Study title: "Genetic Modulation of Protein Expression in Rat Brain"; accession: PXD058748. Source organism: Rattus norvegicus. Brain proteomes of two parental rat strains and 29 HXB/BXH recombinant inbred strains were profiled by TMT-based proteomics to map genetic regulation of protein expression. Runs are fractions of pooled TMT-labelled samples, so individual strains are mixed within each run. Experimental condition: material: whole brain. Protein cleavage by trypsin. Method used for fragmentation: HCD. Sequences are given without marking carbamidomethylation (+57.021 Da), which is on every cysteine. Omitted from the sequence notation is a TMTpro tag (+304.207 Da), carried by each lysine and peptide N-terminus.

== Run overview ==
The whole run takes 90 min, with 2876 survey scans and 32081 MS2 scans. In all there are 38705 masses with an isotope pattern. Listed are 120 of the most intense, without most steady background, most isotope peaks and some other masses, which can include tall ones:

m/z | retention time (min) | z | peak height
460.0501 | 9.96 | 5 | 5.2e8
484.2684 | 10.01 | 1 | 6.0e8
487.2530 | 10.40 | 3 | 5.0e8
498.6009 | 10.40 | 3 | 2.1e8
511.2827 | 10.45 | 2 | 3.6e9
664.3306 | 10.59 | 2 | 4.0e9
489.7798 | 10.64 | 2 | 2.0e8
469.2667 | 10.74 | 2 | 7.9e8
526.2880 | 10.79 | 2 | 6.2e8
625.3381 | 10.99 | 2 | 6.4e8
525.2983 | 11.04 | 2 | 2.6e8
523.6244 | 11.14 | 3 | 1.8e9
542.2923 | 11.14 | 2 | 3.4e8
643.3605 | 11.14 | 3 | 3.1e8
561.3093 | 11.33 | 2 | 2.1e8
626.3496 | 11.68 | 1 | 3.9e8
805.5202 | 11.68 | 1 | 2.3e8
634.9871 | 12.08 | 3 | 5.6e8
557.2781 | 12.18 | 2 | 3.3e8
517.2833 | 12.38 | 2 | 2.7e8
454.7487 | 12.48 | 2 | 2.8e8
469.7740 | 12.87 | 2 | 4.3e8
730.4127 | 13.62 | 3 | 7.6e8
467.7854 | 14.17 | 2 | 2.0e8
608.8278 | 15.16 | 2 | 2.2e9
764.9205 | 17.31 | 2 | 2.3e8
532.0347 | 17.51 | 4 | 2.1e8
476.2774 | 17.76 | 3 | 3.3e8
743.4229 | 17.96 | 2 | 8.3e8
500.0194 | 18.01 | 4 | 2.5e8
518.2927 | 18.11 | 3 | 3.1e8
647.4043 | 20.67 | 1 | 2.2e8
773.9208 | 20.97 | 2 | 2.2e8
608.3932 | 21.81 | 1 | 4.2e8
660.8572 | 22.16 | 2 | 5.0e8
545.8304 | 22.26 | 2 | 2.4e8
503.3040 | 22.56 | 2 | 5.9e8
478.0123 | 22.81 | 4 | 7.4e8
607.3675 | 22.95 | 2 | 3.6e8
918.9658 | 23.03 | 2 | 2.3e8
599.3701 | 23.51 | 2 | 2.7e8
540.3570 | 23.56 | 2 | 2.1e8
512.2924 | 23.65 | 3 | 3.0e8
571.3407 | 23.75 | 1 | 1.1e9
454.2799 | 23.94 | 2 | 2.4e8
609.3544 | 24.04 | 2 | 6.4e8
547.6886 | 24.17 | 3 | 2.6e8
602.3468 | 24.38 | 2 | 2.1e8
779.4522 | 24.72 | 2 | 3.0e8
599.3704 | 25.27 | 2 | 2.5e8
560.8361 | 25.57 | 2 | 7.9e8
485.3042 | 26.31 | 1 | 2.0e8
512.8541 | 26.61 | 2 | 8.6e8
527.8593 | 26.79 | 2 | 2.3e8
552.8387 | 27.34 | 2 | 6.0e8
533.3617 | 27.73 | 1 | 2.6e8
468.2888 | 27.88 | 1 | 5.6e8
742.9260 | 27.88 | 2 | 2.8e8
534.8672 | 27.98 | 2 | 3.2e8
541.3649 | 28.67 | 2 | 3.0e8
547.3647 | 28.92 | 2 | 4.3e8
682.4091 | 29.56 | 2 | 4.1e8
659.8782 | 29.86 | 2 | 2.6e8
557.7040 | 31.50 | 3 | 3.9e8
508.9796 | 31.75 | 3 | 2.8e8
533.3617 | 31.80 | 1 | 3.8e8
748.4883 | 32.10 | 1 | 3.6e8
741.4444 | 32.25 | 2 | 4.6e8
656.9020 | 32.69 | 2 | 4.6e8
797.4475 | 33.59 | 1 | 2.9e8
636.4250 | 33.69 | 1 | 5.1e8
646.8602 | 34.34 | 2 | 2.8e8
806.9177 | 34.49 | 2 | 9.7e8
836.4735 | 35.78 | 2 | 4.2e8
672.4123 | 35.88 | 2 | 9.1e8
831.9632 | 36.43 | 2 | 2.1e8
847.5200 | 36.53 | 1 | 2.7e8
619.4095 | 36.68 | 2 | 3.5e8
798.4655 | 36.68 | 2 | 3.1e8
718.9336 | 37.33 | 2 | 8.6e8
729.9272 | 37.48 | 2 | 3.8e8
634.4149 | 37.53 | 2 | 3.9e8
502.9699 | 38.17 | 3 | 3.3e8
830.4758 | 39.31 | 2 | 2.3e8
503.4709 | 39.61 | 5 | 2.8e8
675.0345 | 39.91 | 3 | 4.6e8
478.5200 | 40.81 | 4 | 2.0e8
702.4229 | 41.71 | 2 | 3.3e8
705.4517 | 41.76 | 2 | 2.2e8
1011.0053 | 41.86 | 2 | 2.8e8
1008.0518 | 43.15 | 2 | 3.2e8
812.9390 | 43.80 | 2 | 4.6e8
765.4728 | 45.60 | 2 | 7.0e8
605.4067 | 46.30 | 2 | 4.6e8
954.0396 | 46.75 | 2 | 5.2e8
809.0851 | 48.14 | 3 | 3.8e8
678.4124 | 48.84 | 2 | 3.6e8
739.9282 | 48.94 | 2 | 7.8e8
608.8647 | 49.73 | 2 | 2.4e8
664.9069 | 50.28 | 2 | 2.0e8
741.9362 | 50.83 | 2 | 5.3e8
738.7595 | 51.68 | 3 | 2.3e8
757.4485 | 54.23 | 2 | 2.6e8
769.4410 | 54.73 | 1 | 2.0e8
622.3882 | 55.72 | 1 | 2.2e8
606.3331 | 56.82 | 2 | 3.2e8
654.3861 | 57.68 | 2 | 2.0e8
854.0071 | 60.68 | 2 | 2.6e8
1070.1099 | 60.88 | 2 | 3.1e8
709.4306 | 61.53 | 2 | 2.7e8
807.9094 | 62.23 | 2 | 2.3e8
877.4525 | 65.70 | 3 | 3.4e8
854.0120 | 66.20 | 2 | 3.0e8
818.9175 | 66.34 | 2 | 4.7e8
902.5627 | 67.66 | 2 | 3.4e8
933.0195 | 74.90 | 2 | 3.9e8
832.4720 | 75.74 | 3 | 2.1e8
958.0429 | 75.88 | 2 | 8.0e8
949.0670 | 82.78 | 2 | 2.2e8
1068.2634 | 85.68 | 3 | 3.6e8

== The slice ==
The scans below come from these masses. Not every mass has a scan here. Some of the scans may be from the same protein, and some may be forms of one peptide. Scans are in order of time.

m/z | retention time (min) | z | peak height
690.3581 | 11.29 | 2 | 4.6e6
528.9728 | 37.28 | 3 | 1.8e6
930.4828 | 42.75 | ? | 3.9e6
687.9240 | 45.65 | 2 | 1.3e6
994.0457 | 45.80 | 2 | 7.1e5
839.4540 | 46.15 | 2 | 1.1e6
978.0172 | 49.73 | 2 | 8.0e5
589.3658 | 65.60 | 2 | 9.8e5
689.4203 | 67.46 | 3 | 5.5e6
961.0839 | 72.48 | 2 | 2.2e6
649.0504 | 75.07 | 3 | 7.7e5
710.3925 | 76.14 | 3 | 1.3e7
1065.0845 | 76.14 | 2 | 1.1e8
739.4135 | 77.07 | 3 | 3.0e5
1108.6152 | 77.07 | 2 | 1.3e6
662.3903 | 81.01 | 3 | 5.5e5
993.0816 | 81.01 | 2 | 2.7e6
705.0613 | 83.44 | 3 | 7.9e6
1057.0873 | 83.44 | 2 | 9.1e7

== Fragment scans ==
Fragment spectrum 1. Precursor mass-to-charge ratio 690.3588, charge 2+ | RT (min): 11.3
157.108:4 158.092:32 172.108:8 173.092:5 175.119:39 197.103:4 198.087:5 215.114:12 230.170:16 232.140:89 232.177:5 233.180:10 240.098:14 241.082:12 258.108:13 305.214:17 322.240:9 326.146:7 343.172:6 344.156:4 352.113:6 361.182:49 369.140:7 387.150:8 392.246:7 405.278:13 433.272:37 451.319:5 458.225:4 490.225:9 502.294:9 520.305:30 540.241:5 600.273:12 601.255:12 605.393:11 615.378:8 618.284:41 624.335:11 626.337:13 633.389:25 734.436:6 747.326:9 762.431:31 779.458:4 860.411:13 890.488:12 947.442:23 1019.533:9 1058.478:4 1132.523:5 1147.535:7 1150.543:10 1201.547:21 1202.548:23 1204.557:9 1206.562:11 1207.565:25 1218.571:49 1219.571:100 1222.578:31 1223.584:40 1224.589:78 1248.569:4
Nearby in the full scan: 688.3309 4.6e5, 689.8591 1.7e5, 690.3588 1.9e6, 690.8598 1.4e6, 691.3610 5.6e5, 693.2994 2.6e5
Annotated peaks: y1 at 175.119, y2 at 232.140, y3 at 361.182, y4 at 490.225, y5 at 618.284, y6 at 747.326, y7 at 860.411, y8 at 947.442, b1 at 433.272, b2 at 520.305, b3 at 633.389, b4 at 762.431, b5 at 890.488, b6 at 1019.533, y1-18 at 157.108, y1-17 at 158.092, y2-17 at 215.114, y3-18 at 343.172, y3-17 at 344.156, y5-18 at 600.273, y5-17 at 601.255, b2-18 at 502.294, b3-18 at 615.378, a1 at 405.278, a3 at 605.393, a4 at 734.436, int EQ-18 at 240.098, int EQ at 258.108, int EQE-18 at 369.140, int EQE at 387.150, int SLEQ at 458.225, intact tag at 305.214
Match: QSLEQEEGR (0.99)
From: Apoptotic chromatin condensation inducer in the nucleus (Acin1, E9PST5)

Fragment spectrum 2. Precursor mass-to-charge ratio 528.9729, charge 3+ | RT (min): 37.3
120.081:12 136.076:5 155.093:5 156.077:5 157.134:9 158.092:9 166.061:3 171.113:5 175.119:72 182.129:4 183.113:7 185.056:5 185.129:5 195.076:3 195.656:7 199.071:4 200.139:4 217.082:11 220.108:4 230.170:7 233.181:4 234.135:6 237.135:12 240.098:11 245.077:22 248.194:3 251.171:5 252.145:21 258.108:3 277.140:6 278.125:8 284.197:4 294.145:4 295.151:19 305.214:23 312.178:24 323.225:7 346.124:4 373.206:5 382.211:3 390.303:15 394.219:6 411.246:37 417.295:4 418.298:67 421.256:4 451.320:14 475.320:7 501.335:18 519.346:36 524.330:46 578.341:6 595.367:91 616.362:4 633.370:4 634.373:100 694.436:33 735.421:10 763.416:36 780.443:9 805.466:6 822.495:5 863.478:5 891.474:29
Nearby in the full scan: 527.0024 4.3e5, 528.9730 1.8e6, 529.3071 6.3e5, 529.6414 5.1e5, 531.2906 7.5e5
Annotated peaks: y1 at 175.119, y2 at 312.178, y3 at 411.246, y4 at 524.330, y5 at 595.367, y6 at 694.436, y7 at 822.495, b1 at 418.298, b2 at 519.346, b3 at 634.373, b4 at 763.416, b5 at 891.474, y1-17 at 158.092, y2-17 at 295.151, y3-17 at 394.219, y5-17 at 578.341, y7-17 at 805.466, b2-18 at 501.335, b3-18 at 616.362, a1 at 390.303, a4 at 735.421, a5 at 863.478, int AL-28 at 157.134, int VA at 171.113, int AL at 185.129, int TD-18 at 199.071, int TD at 217.082, int VH at 237.135, int EQ-18 at 240.098, int DE at 245.077, int EQ at 258.108, int VAL at 284.197, int TDE at 346.124, int ALVH at 421.256, intact tag at 305.214
Match: LTDEQVALVHR (0.99)
From: Ribosome biogenesis protein BOP1 (Bop1, Q562C2)

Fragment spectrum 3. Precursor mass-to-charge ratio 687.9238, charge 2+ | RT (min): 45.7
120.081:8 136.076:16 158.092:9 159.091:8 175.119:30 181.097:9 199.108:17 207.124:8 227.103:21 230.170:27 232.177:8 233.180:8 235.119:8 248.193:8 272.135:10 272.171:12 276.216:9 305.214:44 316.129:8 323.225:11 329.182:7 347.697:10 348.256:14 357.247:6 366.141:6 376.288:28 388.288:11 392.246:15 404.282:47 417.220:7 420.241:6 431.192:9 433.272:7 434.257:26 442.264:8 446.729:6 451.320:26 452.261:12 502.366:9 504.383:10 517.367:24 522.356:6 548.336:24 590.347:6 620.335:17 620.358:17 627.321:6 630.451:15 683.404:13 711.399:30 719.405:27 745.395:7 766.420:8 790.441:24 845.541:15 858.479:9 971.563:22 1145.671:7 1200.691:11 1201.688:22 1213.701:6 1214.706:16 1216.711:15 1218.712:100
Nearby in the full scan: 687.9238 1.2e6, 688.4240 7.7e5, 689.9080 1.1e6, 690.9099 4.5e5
Annotated peaks: y1 at 175.119, y3 at 417.220, y6 at 745.395, y7 at 858.479, y8 at 971.563, b1 at 404.282, b2 at 517.367, b3 at 630.451, b5 at 845.541, y1-17 at 158.092, y2-17 at 272.135, y5-17 at 627.321, a1 at 376.288, int LTN at 329.182, int ILTN at 442.264, intact tag at 305.214
Match: VILTNIQNR (0.99)
From: Tetratricopeptide repeat protein 7B (Ttc7b, A0A8I6A7F1)

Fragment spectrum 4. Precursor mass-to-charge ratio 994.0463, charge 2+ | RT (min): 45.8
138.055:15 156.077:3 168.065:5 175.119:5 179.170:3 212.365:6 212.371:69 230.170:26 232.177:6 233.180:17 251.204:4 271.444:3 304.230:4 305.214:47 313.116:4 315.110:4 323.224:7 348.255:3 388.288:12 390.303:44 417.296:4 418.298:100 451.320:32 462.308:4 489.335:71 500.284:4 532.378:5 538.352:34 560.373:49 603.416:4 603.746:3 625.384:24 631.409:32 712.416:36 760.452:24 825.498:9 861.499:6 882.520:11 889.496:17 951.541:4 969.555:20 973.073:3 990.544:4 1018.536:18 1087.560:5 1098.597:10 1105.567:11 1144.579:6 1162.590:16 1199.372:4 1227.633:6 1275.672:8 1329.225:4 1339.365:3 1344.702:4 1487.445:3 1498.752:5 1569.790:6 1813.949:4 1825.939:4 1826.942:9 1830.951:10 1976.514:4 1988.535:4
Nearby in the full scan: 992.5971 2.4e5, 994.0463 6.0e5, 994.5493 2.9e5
Annotated peaks: y1 at 451.320, y2 at 538.352, y3 at 625.384, y4 at 712.416, y5 at 825.498, y6 at 882.520, y7 at 969.555, y8 at 1098.597, y9 at 1227.633, y12 at 1498.752, y13 at 1569.790, b1 at 418.298, b2 at 489.335, b3 at 560.373, b4 at 631.409, b5 at 760.452, b6 at 889.496, b7 at 1018.536, b8 at 1105.567, b9 at 1162.590, b10 at 1275.672, y7-18 at 951.541, b8-18 at 1087.560, b9-18 at 1144.579, b11-18 at 1344.702, a1 at 390.303, a3 at 532.378, a4 at 603.416, a6 at 861.499, a7 at 990.544, intact tag at 305.214
Match: LAAAEEESGLSSSK (0.99)
From: Tyrosine-protein kinase (Q2PYT3)

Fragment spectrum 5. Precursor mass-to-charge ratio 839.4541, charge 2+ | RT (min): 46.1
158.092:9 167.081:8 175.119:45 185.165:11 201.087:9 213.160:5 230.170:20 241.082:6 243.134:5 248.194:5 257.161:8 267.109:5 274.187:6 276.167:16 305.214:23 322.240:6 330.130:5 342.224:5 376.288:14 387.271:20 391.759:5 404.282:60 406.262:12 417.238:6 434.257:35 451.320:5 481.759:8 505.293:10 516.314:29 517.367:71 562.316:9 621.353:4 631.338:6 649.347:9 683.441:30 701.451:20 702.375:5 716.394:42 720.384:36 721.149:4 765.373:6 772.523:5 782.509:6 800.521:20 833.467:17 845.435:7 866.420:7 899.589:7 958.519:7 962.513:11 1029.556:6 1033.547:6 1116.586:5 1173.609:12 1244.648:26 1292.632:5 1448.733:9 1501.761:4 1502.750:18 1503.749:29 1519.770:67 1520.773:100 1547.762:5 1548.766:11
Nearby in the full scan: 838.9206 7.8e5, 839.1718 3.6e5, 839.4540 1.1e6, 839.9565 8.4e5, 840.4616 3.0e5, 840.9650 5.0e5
Annotated peaks: y1 at 175.119, y2 at 274.187, y3 at 387.271, y4 at 516.314, y6 at 716.394, y7 at 845.435, y8 at 958.519, y9 at 1029.556, y10 at 1116.586, y11 at 1173.609, y12 at 1244.648, b1 at 434.257, b2 at 505.293, b3 at 562.316, b4 at 649.347, b5 at 720.384, b6 at 833.467, b7 at 962.513, b8 at 1033.547, y1-17 at 158.092, y2-17 at 257.161, b4-18 at 631.338, b5-18 at 702.375, a1 at 406.262, a4 at 621.353, int EAE at 330.130, intact tag at 305.214
Match: EAGSAIEAEELVR (0.99)
From: Chondroitin sulfate proteoglycan 5 (Cspg5, Q9ERQ6)

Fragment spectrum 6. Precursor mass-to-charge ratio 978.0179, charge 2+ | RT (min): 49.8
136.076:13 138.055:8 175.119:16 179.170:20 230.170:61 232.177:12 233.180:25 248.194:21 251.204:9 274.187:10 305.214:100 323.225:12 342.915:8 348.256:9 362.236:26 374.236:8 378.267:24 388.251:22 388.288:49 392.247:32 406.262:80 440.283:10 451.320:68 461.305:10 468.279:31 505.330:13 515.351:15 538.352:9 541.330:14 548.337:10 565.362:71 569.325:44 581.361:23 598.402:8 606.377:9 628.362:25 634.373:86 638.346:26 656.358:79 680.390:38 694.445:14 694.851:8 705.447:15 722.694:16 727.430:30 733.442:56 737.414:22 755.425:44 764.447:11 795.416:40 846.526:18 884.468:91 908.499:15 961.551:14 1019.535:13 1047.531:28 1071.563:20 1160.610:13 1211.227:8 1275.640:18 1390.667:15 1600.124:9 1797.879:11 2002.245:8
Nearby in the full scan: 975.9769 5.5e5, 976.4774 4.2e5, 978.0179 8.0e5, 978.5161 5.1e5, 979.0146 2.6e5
Annotated peaks: y1 at 451.320, y2 at 565.362, y3 at 680.390, y4 at 795.416, y5 at 908.499, y6 at 1071.563, b1 at 406.262, b2 at 569.325, b3 at 656.358, b4 at 755.425, b5 at 884.468, b6 at 1047.531, b7 at 1160.610, b8 at 1275.640, b9 at 1390.667, y2-17 at 548.337, b3-18 at 638.346, b4-18 at 737.414, a1 at 378.267, a2 at 541.330, a3 at 628.362, a4 at 727.430, a6 at 1019.535, Y immonium at 136.076, intact tag at 305.214
Match: TYSVEYLDDNK (0.99)
From: Phosphatidylcholine-sterol acyltransferase (Lcat, P18424)

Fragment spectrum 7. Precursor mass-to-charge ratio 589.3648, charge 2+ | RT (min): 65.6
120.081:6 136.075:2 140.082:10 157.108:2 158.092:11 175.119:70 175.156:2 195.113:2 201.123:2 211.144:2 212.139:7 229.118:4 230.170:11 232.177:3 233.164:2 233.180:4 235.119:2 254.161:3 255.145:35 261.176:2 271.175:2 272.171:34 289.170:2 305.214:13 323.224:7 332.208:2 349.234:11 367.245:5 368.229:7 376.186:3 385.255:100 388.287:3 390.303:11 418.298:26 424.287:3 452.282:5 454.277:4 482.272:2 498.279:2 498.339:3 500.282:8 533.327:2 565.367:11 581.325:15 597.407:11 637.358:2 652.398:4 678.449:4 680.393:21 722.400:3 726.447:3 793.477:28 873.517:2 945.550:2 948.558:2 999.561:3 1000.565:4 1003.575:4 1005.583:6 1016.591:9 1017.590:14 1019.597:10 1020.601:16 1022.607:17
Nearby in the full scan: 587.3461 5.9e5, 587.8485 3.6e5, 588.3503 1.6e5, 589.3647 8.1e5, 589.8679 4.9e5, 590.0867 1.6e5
Annotated peaks: y1 at 175.119, y2 at 272.171, y3 at 385.255, y4 at 498.339, y5 at 597.407, y6 at 726.447, b1 at 452.282, b2 at 581.325, b3 at 680.393, b4 at 793.477, y1-18 at 157.108, y1-17 at 158.092, y2-18 at 254.161, y2-17 at 255.145, y3-18 at 367.245, y3-17 at 368.229, a1 at 424.287, a3 at 652.398, int EV-28 at 201.123, int LP at 211.144, int EV at 229.118, F immonium at 120.081, intact tag at 305.214
Match: FEVILPR (0.99)
From: Ring finger protein 213 (Rnf213, A0A8I6AKP6)

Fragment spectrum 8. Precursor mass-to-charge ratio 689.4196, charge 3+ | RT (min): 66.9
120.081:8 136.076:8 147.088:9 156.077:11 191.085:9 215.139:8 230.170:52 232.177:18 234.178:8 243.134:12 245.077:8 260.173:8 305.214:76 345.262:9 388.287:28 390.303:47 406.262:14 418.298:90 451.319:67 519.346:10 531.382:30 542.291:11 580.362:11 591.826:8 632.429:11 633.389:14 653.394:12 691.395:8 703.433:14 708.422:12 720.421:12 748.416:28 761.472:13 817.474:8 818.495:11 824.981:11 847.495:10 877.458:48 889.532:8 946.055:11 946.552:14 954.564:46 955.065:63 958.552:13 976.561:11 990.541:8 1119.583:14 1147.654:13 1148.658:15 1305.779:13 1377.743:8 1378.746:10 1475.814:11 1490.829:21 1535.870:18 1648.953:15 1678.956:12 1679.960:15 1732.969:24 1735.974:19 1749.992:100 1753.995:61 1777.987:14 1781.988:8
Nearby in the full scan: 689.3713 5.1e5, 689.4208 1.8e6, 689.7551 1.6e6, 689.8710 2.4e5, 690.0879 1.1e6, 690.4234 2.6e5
Annotated peaks: y1 at 451.319, y2 at 580.362, y3 at 708.422, y9 at 1305.779, y9^2+ at 653.394, y11 at 1535.870, y12 at 1648.953, y12^2+ at 824.981, b1 at 418.298, b2 at 531.382, b3 at 632.429, b4 at 761.472, b5 at 818.495, b6 at 889.532, b7 at 976.561, y3-17 at 691.395, y4-17 at 847.495, b7-18 at 958.552, a1 at 390.303, intact tag at 305.214
Match: IITEGASILRQEK (0.99)
From: Protein phosphatase 3 catalytic subunit alpha (Ppp3ca, P63329)

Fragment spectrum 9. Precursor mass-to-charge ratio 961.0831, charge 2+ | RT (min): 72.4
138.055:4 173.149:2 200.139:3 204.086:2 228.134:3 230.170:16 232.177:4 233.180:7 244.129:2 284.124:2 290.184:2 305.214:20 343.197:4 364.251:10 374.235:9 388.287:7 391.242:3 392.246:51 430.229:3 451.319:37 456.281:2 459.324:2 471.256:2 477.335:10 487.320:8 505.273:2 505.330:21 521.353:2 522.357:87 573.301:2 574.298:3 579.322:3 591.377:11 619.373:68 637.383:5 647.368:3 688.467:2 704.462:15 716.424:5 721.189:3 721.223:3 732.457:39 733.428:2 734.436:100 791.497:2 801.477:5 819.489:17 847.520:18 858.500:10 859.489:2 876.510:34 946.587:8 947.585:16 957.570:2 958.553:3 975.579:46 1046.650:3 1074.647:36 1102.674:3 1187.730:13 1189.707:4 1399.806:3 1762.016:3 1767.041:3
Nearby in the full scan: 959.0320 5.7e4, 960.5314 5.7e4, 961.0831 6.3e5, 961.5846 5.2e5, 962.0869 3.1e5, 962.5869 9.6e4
Annotated peaks: y1 at 451.319, y2 at 522.357, y3 at 637.383, y4 at 734.436, y5 at 847.520, y6 at 946.587, y8 at 1102.674, y9 at 1189.707, b1 at 392.246, b2 at 505.330, b3 at 619.373, b4 at 732.457, b5 at 819.489, b6 at 876.510, b7 at 975.579, b8 at 1074.647, b9 at 1187.730, b11 at 1399.806, y4-18 at 716.424, b2-18 at 487.320, b5-18 at 801.477, b6-18 at 858.500, b6-17 at 859.489, b7-18 at 957.570, b7-17 at 958.553, a1 at 364.251, a2 at 477.335, a3 at 591.377, a4 at 704.462, a5 at 791.497, a7 at 947.585, a8 at 1046.650, int IN-28 at 200.139, int IN at 228.134, int SGV at 244.129, int PDA at 284.124, int SGVV at 343.197, intact tag at 305.214
Match: SINISGVVLPDAK (0.99)
From: Galectin-9 (Lgals9, P97840)

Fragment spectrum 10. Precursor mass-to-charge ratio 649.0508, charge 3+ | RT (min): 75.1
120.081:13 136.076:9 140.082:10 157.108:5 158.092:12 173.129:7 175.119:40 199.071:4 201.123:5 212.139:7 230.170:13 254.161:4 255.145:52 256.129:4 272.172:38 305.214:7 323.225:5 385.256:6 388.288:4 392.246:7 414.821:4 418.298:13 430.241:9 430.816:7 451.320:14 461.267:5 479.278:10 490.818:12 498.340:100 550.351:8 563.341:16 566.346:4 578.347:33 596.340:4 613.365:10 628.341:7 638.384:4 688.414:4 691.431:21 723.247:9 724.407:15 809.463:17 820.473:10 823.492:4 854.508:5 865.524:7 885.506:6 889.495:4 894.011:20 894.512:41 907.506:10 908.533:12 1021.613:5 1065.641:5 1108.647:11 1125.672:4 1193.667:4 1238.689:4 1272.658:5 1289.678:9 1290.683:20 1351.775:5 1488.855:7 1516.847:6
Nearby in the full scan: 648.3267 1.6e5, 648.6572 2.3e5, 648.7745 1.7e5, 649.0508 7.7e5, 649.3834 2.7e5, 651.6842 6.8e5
Annotated peaks: y1 at 175.119, y2 at 272.172, y3 at 385.256, y4 at 498.340, y5 at 613.365, y10 at 1125.672, y10^2+ at 563.341, b1 at 392.246, b2 at 479.278, b3 at 578.347, b4 at 691.431, b5 at 820.473, b6 at 907.506, b11^2+ at 724.407, y1-18 at 157.108, y1-17 at 158.092, y2-18 at 254.161, y2-17 at 255.145, y5-17 at 596.340, y7-17 at 809.463, y8-17 at 908.533, y9-17 at 1021.613, y10-17 at 1108.647, b2-18 at 461.267, b6-18 at 889.495, a3 at 550.351, int SL-28 at 173.129, int SL at 201.123, intact tag at 305.214
Match: SSVLESLVGRDLLPR (0.99)
From: Dynamin-1-like protein (Dnm1l, O35303)

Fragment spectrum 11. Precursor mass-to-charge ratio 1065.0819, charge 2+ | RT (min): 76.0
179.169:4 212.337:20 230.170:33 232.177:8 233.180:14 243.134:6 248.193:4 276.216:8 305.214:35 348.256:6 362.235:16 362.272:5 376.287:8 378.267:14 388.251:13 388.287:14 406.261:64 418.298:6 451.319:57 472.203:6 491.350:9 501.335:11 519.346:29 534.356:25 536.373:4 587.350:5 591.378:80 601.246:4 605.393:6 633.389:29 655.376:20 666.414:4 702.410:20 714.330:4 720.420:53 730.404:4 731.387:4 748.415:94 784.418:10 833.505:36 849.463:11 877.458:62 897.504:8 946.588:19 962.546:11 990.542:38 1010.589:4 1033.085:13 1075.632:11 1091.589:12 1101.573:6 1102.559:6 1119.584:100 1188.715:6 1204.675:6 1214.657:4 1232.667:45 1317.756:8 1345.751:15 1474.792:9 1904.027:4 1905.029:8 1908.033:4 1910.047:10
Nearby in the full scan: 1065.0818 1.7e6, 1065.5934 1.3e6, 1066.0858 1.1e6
Annotated peaks: y1 at 451.319, y3 at 655.376, y4 at 784.418, y5 at 897.504, y6 at 1010.589, b1 at 406.261, b2 at 519.346, b3 at 633.389, b4 at 748.415, b5 at 877.458, b6 at 990.542, b7 at 1119.584, b8 at 1232.667, b9 at 1345.751, b10 at 1474.792, y2-64 at 534.356, y3-64 at 591.378, y5-64 at 833.505, y6-64 at 946.588, y7-64 at 1075.632, y8-64 at 1188.715, b2-18 at 501.335, b4-18 at 730.404, b4-17 at 731.387, b7-18 at 1101.573, b7-17 at 1102.559, b8-18 at 1214.657, a1 at 378.267, a2 at 491.350, a3 at 605.393, a4 at 720.420, a5 at 849.463, a6 at 962.546, a7 at 1091.589, a8 at 1204.675, a9 at 1317.756, prec-64^2+ at 1033.085, int EL at 243.134, int LNDE at 472.203, intact tag at 305.214
Match: TLNDELEIIEGM(ox)K (0.99)
From: 60 kDa heat shock protein, mitochondrial (Hspd1, P63039)

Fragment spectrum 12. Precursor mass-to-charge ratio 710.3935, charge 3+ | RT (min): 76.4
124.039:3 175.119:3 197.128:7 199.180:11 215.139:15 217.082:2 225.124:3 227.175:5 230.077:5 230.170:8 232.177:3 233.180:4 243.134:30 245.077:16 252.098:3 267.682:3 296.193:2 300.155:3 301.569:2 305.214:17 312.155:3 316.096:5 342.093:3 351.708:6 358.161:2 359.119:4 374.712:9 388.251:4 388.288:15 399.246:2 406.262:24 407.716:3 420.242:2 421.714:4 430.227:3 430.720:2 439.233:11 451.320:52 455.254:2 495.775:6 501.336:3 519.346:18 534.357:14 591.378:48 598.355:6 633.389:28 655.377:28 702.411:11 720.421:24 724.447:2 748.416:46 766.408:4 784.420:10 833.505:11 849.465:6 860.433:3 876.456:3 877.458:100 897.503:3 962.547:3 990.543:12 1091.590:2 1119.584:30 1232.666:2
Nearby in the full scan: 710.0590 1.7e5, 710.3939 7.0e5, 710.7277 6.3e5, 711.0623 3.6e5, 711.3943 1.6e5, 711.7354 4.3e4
The same neutral mass as scan 11, in a different charge state and at about the same time. Shared peaks include that scan's b5, b6, b7, b8, y1, y3, y4 and y5.
Annotated peaks: y1 at 451.320, y2 at 598.355, y3 at 655.377, y4 at 784.420, y5 at 897.503, b1 at 406.262, b2 at 519.346, b3 at 633.389, b4 at 748.416, b5 at 877.458, b6 at 990.543, b7 at 1119.584, b8 at 1232.666, y2-64 at 534.357, y3-64 at 591.378, y4-18 at 766.408, y5-64 at 833.505, b2-18 at 501.336, b5-17 at 860.433, a4 at 720.421, a5 at 849.465, a6 at 962.547, a7 at 1091.590, int II-28 at 199.180, int EL-28 at 215.139, int DE-28 at 217.082, int EL-18 at 225.124, int II at 227.175, int ND at 230.077, int EL at 243.134, int DE at 245.077, int IEG at 300.155, int DEL at 358.161, int NDE at 359.119, intact tag at 305.214
Match: TLNDELEIIEGM(ox)K (0.99)
From: 60 kDa heat shock protein, mitochondrial (Hspd1, P63039)

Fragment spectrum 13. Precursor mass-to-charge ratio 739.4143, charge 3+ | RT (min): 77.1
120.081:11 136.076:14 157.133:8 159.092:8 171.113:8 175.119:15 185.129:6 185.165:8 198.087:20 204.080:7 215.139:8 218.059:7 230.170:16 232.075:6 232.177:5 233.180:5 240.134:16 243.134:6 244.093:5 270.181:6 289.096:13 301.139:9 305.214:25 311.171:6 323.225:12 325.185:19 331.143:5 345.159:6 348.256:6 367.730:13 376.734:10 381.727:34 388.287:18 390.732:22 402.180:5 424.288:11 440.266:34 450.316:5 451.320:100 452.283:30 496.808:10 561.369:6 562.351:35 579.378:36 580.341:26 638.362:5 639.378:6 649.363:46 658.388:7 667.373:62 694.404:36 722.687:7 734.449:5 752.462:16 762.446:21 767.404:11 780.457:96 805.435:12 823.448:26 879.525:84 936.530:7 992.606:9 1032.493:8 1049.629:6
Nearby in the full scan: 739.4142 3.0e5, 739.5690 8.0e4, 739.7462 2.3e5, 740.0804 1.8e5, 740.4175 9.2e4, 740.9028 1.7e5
Annotated peaks: y1 at 451.320, y2 at 579.378, y3 at 694.404, y4 at 823.448, y5 at 936.530, b1 at 452.283, b2 at 580.341, b3 at 667.373, b4 at 780.457, b5 at 879.525, b6 at 992.606, b7 at 1049.629, y2-18 at 561.369, y2-17 at 562.351, y4-18 at 805.435, b3-18 at 649.363, b4-18 at 762.446, a1 at 424.288, a3 at 639.378, a4 at 752.462, int AL-28 at 157.133, int IG at 171.113, int AL at 185.129, int CA-28 at 204.080, int LE-28 at 215.139, int GC at 218.059, int CA at 232.075, int LE at 243.134, int DQ at 244.093, int VIG at 270.181, int GCA at 289.096, int IGC at 331.143, int CAL at 345.159, int IGCA at 402.180, F immonium at 120.081, intact tag at 305.214
Match: FQSIVIGCALEDQK (0.99)
From: BAG cochaperone 2 (Bag2, A0ABK0LSR0)

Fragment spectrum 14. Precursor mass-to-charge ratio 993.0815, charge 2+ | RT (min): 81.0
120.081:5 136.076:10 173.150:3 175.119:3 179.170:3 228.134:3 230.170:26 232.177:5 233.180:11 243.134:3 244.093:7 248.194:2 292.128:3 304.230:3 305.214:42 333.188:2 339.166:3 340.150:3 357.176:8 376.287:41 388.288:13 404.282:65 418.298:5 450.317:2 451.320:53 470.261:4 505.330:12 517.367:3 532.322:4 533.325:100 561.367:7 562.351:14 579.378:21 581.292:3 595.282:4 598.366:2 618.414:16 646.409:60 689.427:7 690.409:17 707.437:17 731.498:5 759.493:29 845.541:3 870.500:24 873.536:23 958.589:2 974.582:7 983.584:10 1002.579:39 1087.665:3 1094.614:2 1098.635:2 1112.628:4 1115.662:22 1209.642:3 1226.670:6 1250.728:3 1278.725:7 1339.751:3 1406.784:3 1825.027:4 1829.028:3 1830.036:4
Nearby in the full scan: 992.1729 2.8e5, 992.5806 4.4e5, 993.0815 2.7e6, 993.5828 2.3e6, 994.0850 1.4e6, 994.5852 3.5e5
Annotated peaks: y1 at 451.320, y2 at 579.378, y3 at 707.437, y4 at 870.500, y5 at 983.584, y6 at 1112.628, y7 at 1226.670, y8 at 1339.751, b1 at 404.282, b2 at 533.325, b3 at 646.409, b4 at 759.493, b5 at 873.536, b6 at 1002.579, b7 at 1115.662, b8 at 1278.725, b9 at 1406.784, y2-18 at 561.367, y2-17 at 562.351, y3-18 at 689.427, y3-17 at 690.409, y6-18 at 1094.614, y7-17 at 1209.642, b7-17 at 1098.635, a1 at 376.287, a2 at 505.330, a3 at 618.414, a4 at 731.498, a5 at 845.541, a6 at 974.582, a7 at 1087.665, a8 at 1250.728, int LN at 228.134, int EI at 243.134, int NE at 244.093, int YQ at 292.128, int LNE-18 at 339.166, int LNE at 357.176, int EILN at 470.261, Y immonium at 136.076, intact tag at 305.214
Match: VEILNELYQQK (0.99)
From: MIA SH3 domain ER export factor 3 (Mia3, A0ABK0LMS4)

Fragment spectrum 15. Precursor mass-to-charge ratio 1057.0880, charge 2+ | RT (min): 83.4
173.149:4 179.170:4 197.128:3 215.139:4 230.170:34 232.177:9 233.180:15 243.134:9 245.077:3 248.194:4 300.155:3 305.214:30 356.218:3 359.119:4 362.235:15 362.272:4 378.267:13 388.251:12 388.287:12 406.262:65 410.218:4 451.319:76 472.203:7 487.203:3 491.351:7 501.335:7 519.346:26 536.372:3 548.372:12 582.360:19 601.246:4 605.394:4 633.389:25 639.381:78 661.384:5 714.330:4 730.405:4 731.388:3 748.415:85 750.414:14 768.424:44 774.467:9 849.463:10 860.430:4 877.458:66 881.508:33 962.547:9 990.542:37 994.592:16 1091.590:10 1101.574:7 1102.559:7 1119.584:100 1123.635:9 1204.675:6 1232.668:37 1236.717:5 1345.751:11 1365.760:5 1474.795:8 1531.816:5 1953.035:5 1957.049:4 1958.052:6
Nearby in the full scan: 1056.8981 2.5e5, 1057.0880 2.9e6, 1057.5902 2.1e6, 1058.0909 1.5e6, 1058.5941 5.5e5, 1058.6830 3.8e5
Compared with scan 11, this peptide measures about 15.99 Da lighter. Recurring here: scan 11's b4, b5, b6, b7, b8, b9, b10 and y1. Moved by the same mass: scan 11's y3 to 639.381, y4 to 768.424, y5 to 881.508, y6 to 994.592.
Annotated peaks: y1 at 451.319, y2 at 582.360, y3 at 639.381, y4 at 768.424, y5 at 881.508, y6 at 994.592, y7 at 1123.635, y8 at 1236.717, y9 at 1365.760, b1 at 406.262, b2 at 519.346, b3 at 633.389, b4 at 748.415, b5 at 877.458, b6 at 990.542, b7 at 1119.584, b8 at 1232.668, b9 at 1345.751, b10 at 1474.795, b11 at 1531.816, y4-18 at 750.414, b2-18 at 501.335, b4-18 at 730.405, b4-17 at 731.388, b5-17 at 860.430, b7-18 at 1101.574, b7-17 at 1102.559, a1 at 378.267, a2 at 491.351, a3 at 605.394, a5 at 849.463, a6 at 962.547, a7 at 1091.590, a8 at 1204.675, int EL-28 at 215.139, int EL at 243.134, int DE at 245.077, int IEG at 300.155, int LEI at 356.218, int NDE at 359.119, int LNDE at 472.203, int DELE at 487.203, intact tag at 305.214
Match: TLNDELEIIEGMK (0.99)
From: 60 kDa heat shock protein, mitochondrial (Hspd1, P63039)

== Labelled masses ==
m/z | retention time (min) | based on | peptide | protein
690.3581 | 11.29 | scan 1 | QSLEQEEGR | Acin1
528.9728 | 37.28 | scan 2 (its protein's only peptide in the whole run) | LTDEQVALVHR | Bop1 (rests on one peptide)
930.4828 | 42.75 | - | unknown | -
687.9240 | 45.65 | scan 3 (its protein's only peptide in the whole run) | VILTNIQNR | Ttc7b (rests on one peptide)
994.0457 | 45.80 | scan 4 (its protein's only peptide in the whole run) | LAAAEEESGLSSSK | Tyrosine-protein kinase (Q2PYT3) (rests on one peptide)
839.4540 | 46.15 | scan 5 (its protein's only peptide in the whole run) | EAGSAIEAEELVR | Cspg5 (rests on one peptide)
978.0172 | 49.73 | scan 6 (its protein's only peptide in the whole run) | TYSVEYLDDNK | Lcat (rests on one peptide)
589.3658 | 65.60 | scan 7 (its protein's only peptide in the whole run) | FEVILPR | Rnf213 (rests on one peptide)
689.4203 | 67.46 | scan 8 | IITEGASILRQEK | Ppp3ca
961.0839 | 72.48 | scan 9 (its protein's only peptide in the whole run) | SINISGVVLPDAK | Lgals9 (rests on one peptide)
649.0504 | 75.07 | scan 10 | SSVLESLVGRDLLPR | Dnm1l
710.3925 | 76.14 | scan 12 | TLNDELEIIEGM(ox)K | Hspd1
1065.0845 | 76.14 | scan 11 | TLNDELEIIEGM(ox)K | Hspd1
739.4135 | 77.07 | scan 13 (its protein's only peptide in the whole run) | FQSIVIGCALEDQK | Bag2 (rests on one peptide)
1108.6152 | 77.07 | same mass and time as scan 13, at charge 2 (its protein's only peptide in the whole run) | FQSIVIGCALEDQK | Bag2 (rests on one peptide)
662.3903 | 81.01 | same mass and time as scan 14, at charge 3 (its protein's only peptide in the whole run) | VEILNELYQQK | Mia3 (rests on one peptide)
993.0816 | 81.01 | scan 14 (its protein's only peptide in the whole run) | VEILNELYQQK | Mia3 (rests on one peptide)
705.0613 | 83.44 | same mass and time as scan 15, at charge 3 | TLNDELEIIEGMK | Hspd1
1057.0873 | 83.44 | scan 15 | TLNDELEIIEGMK | Hspd1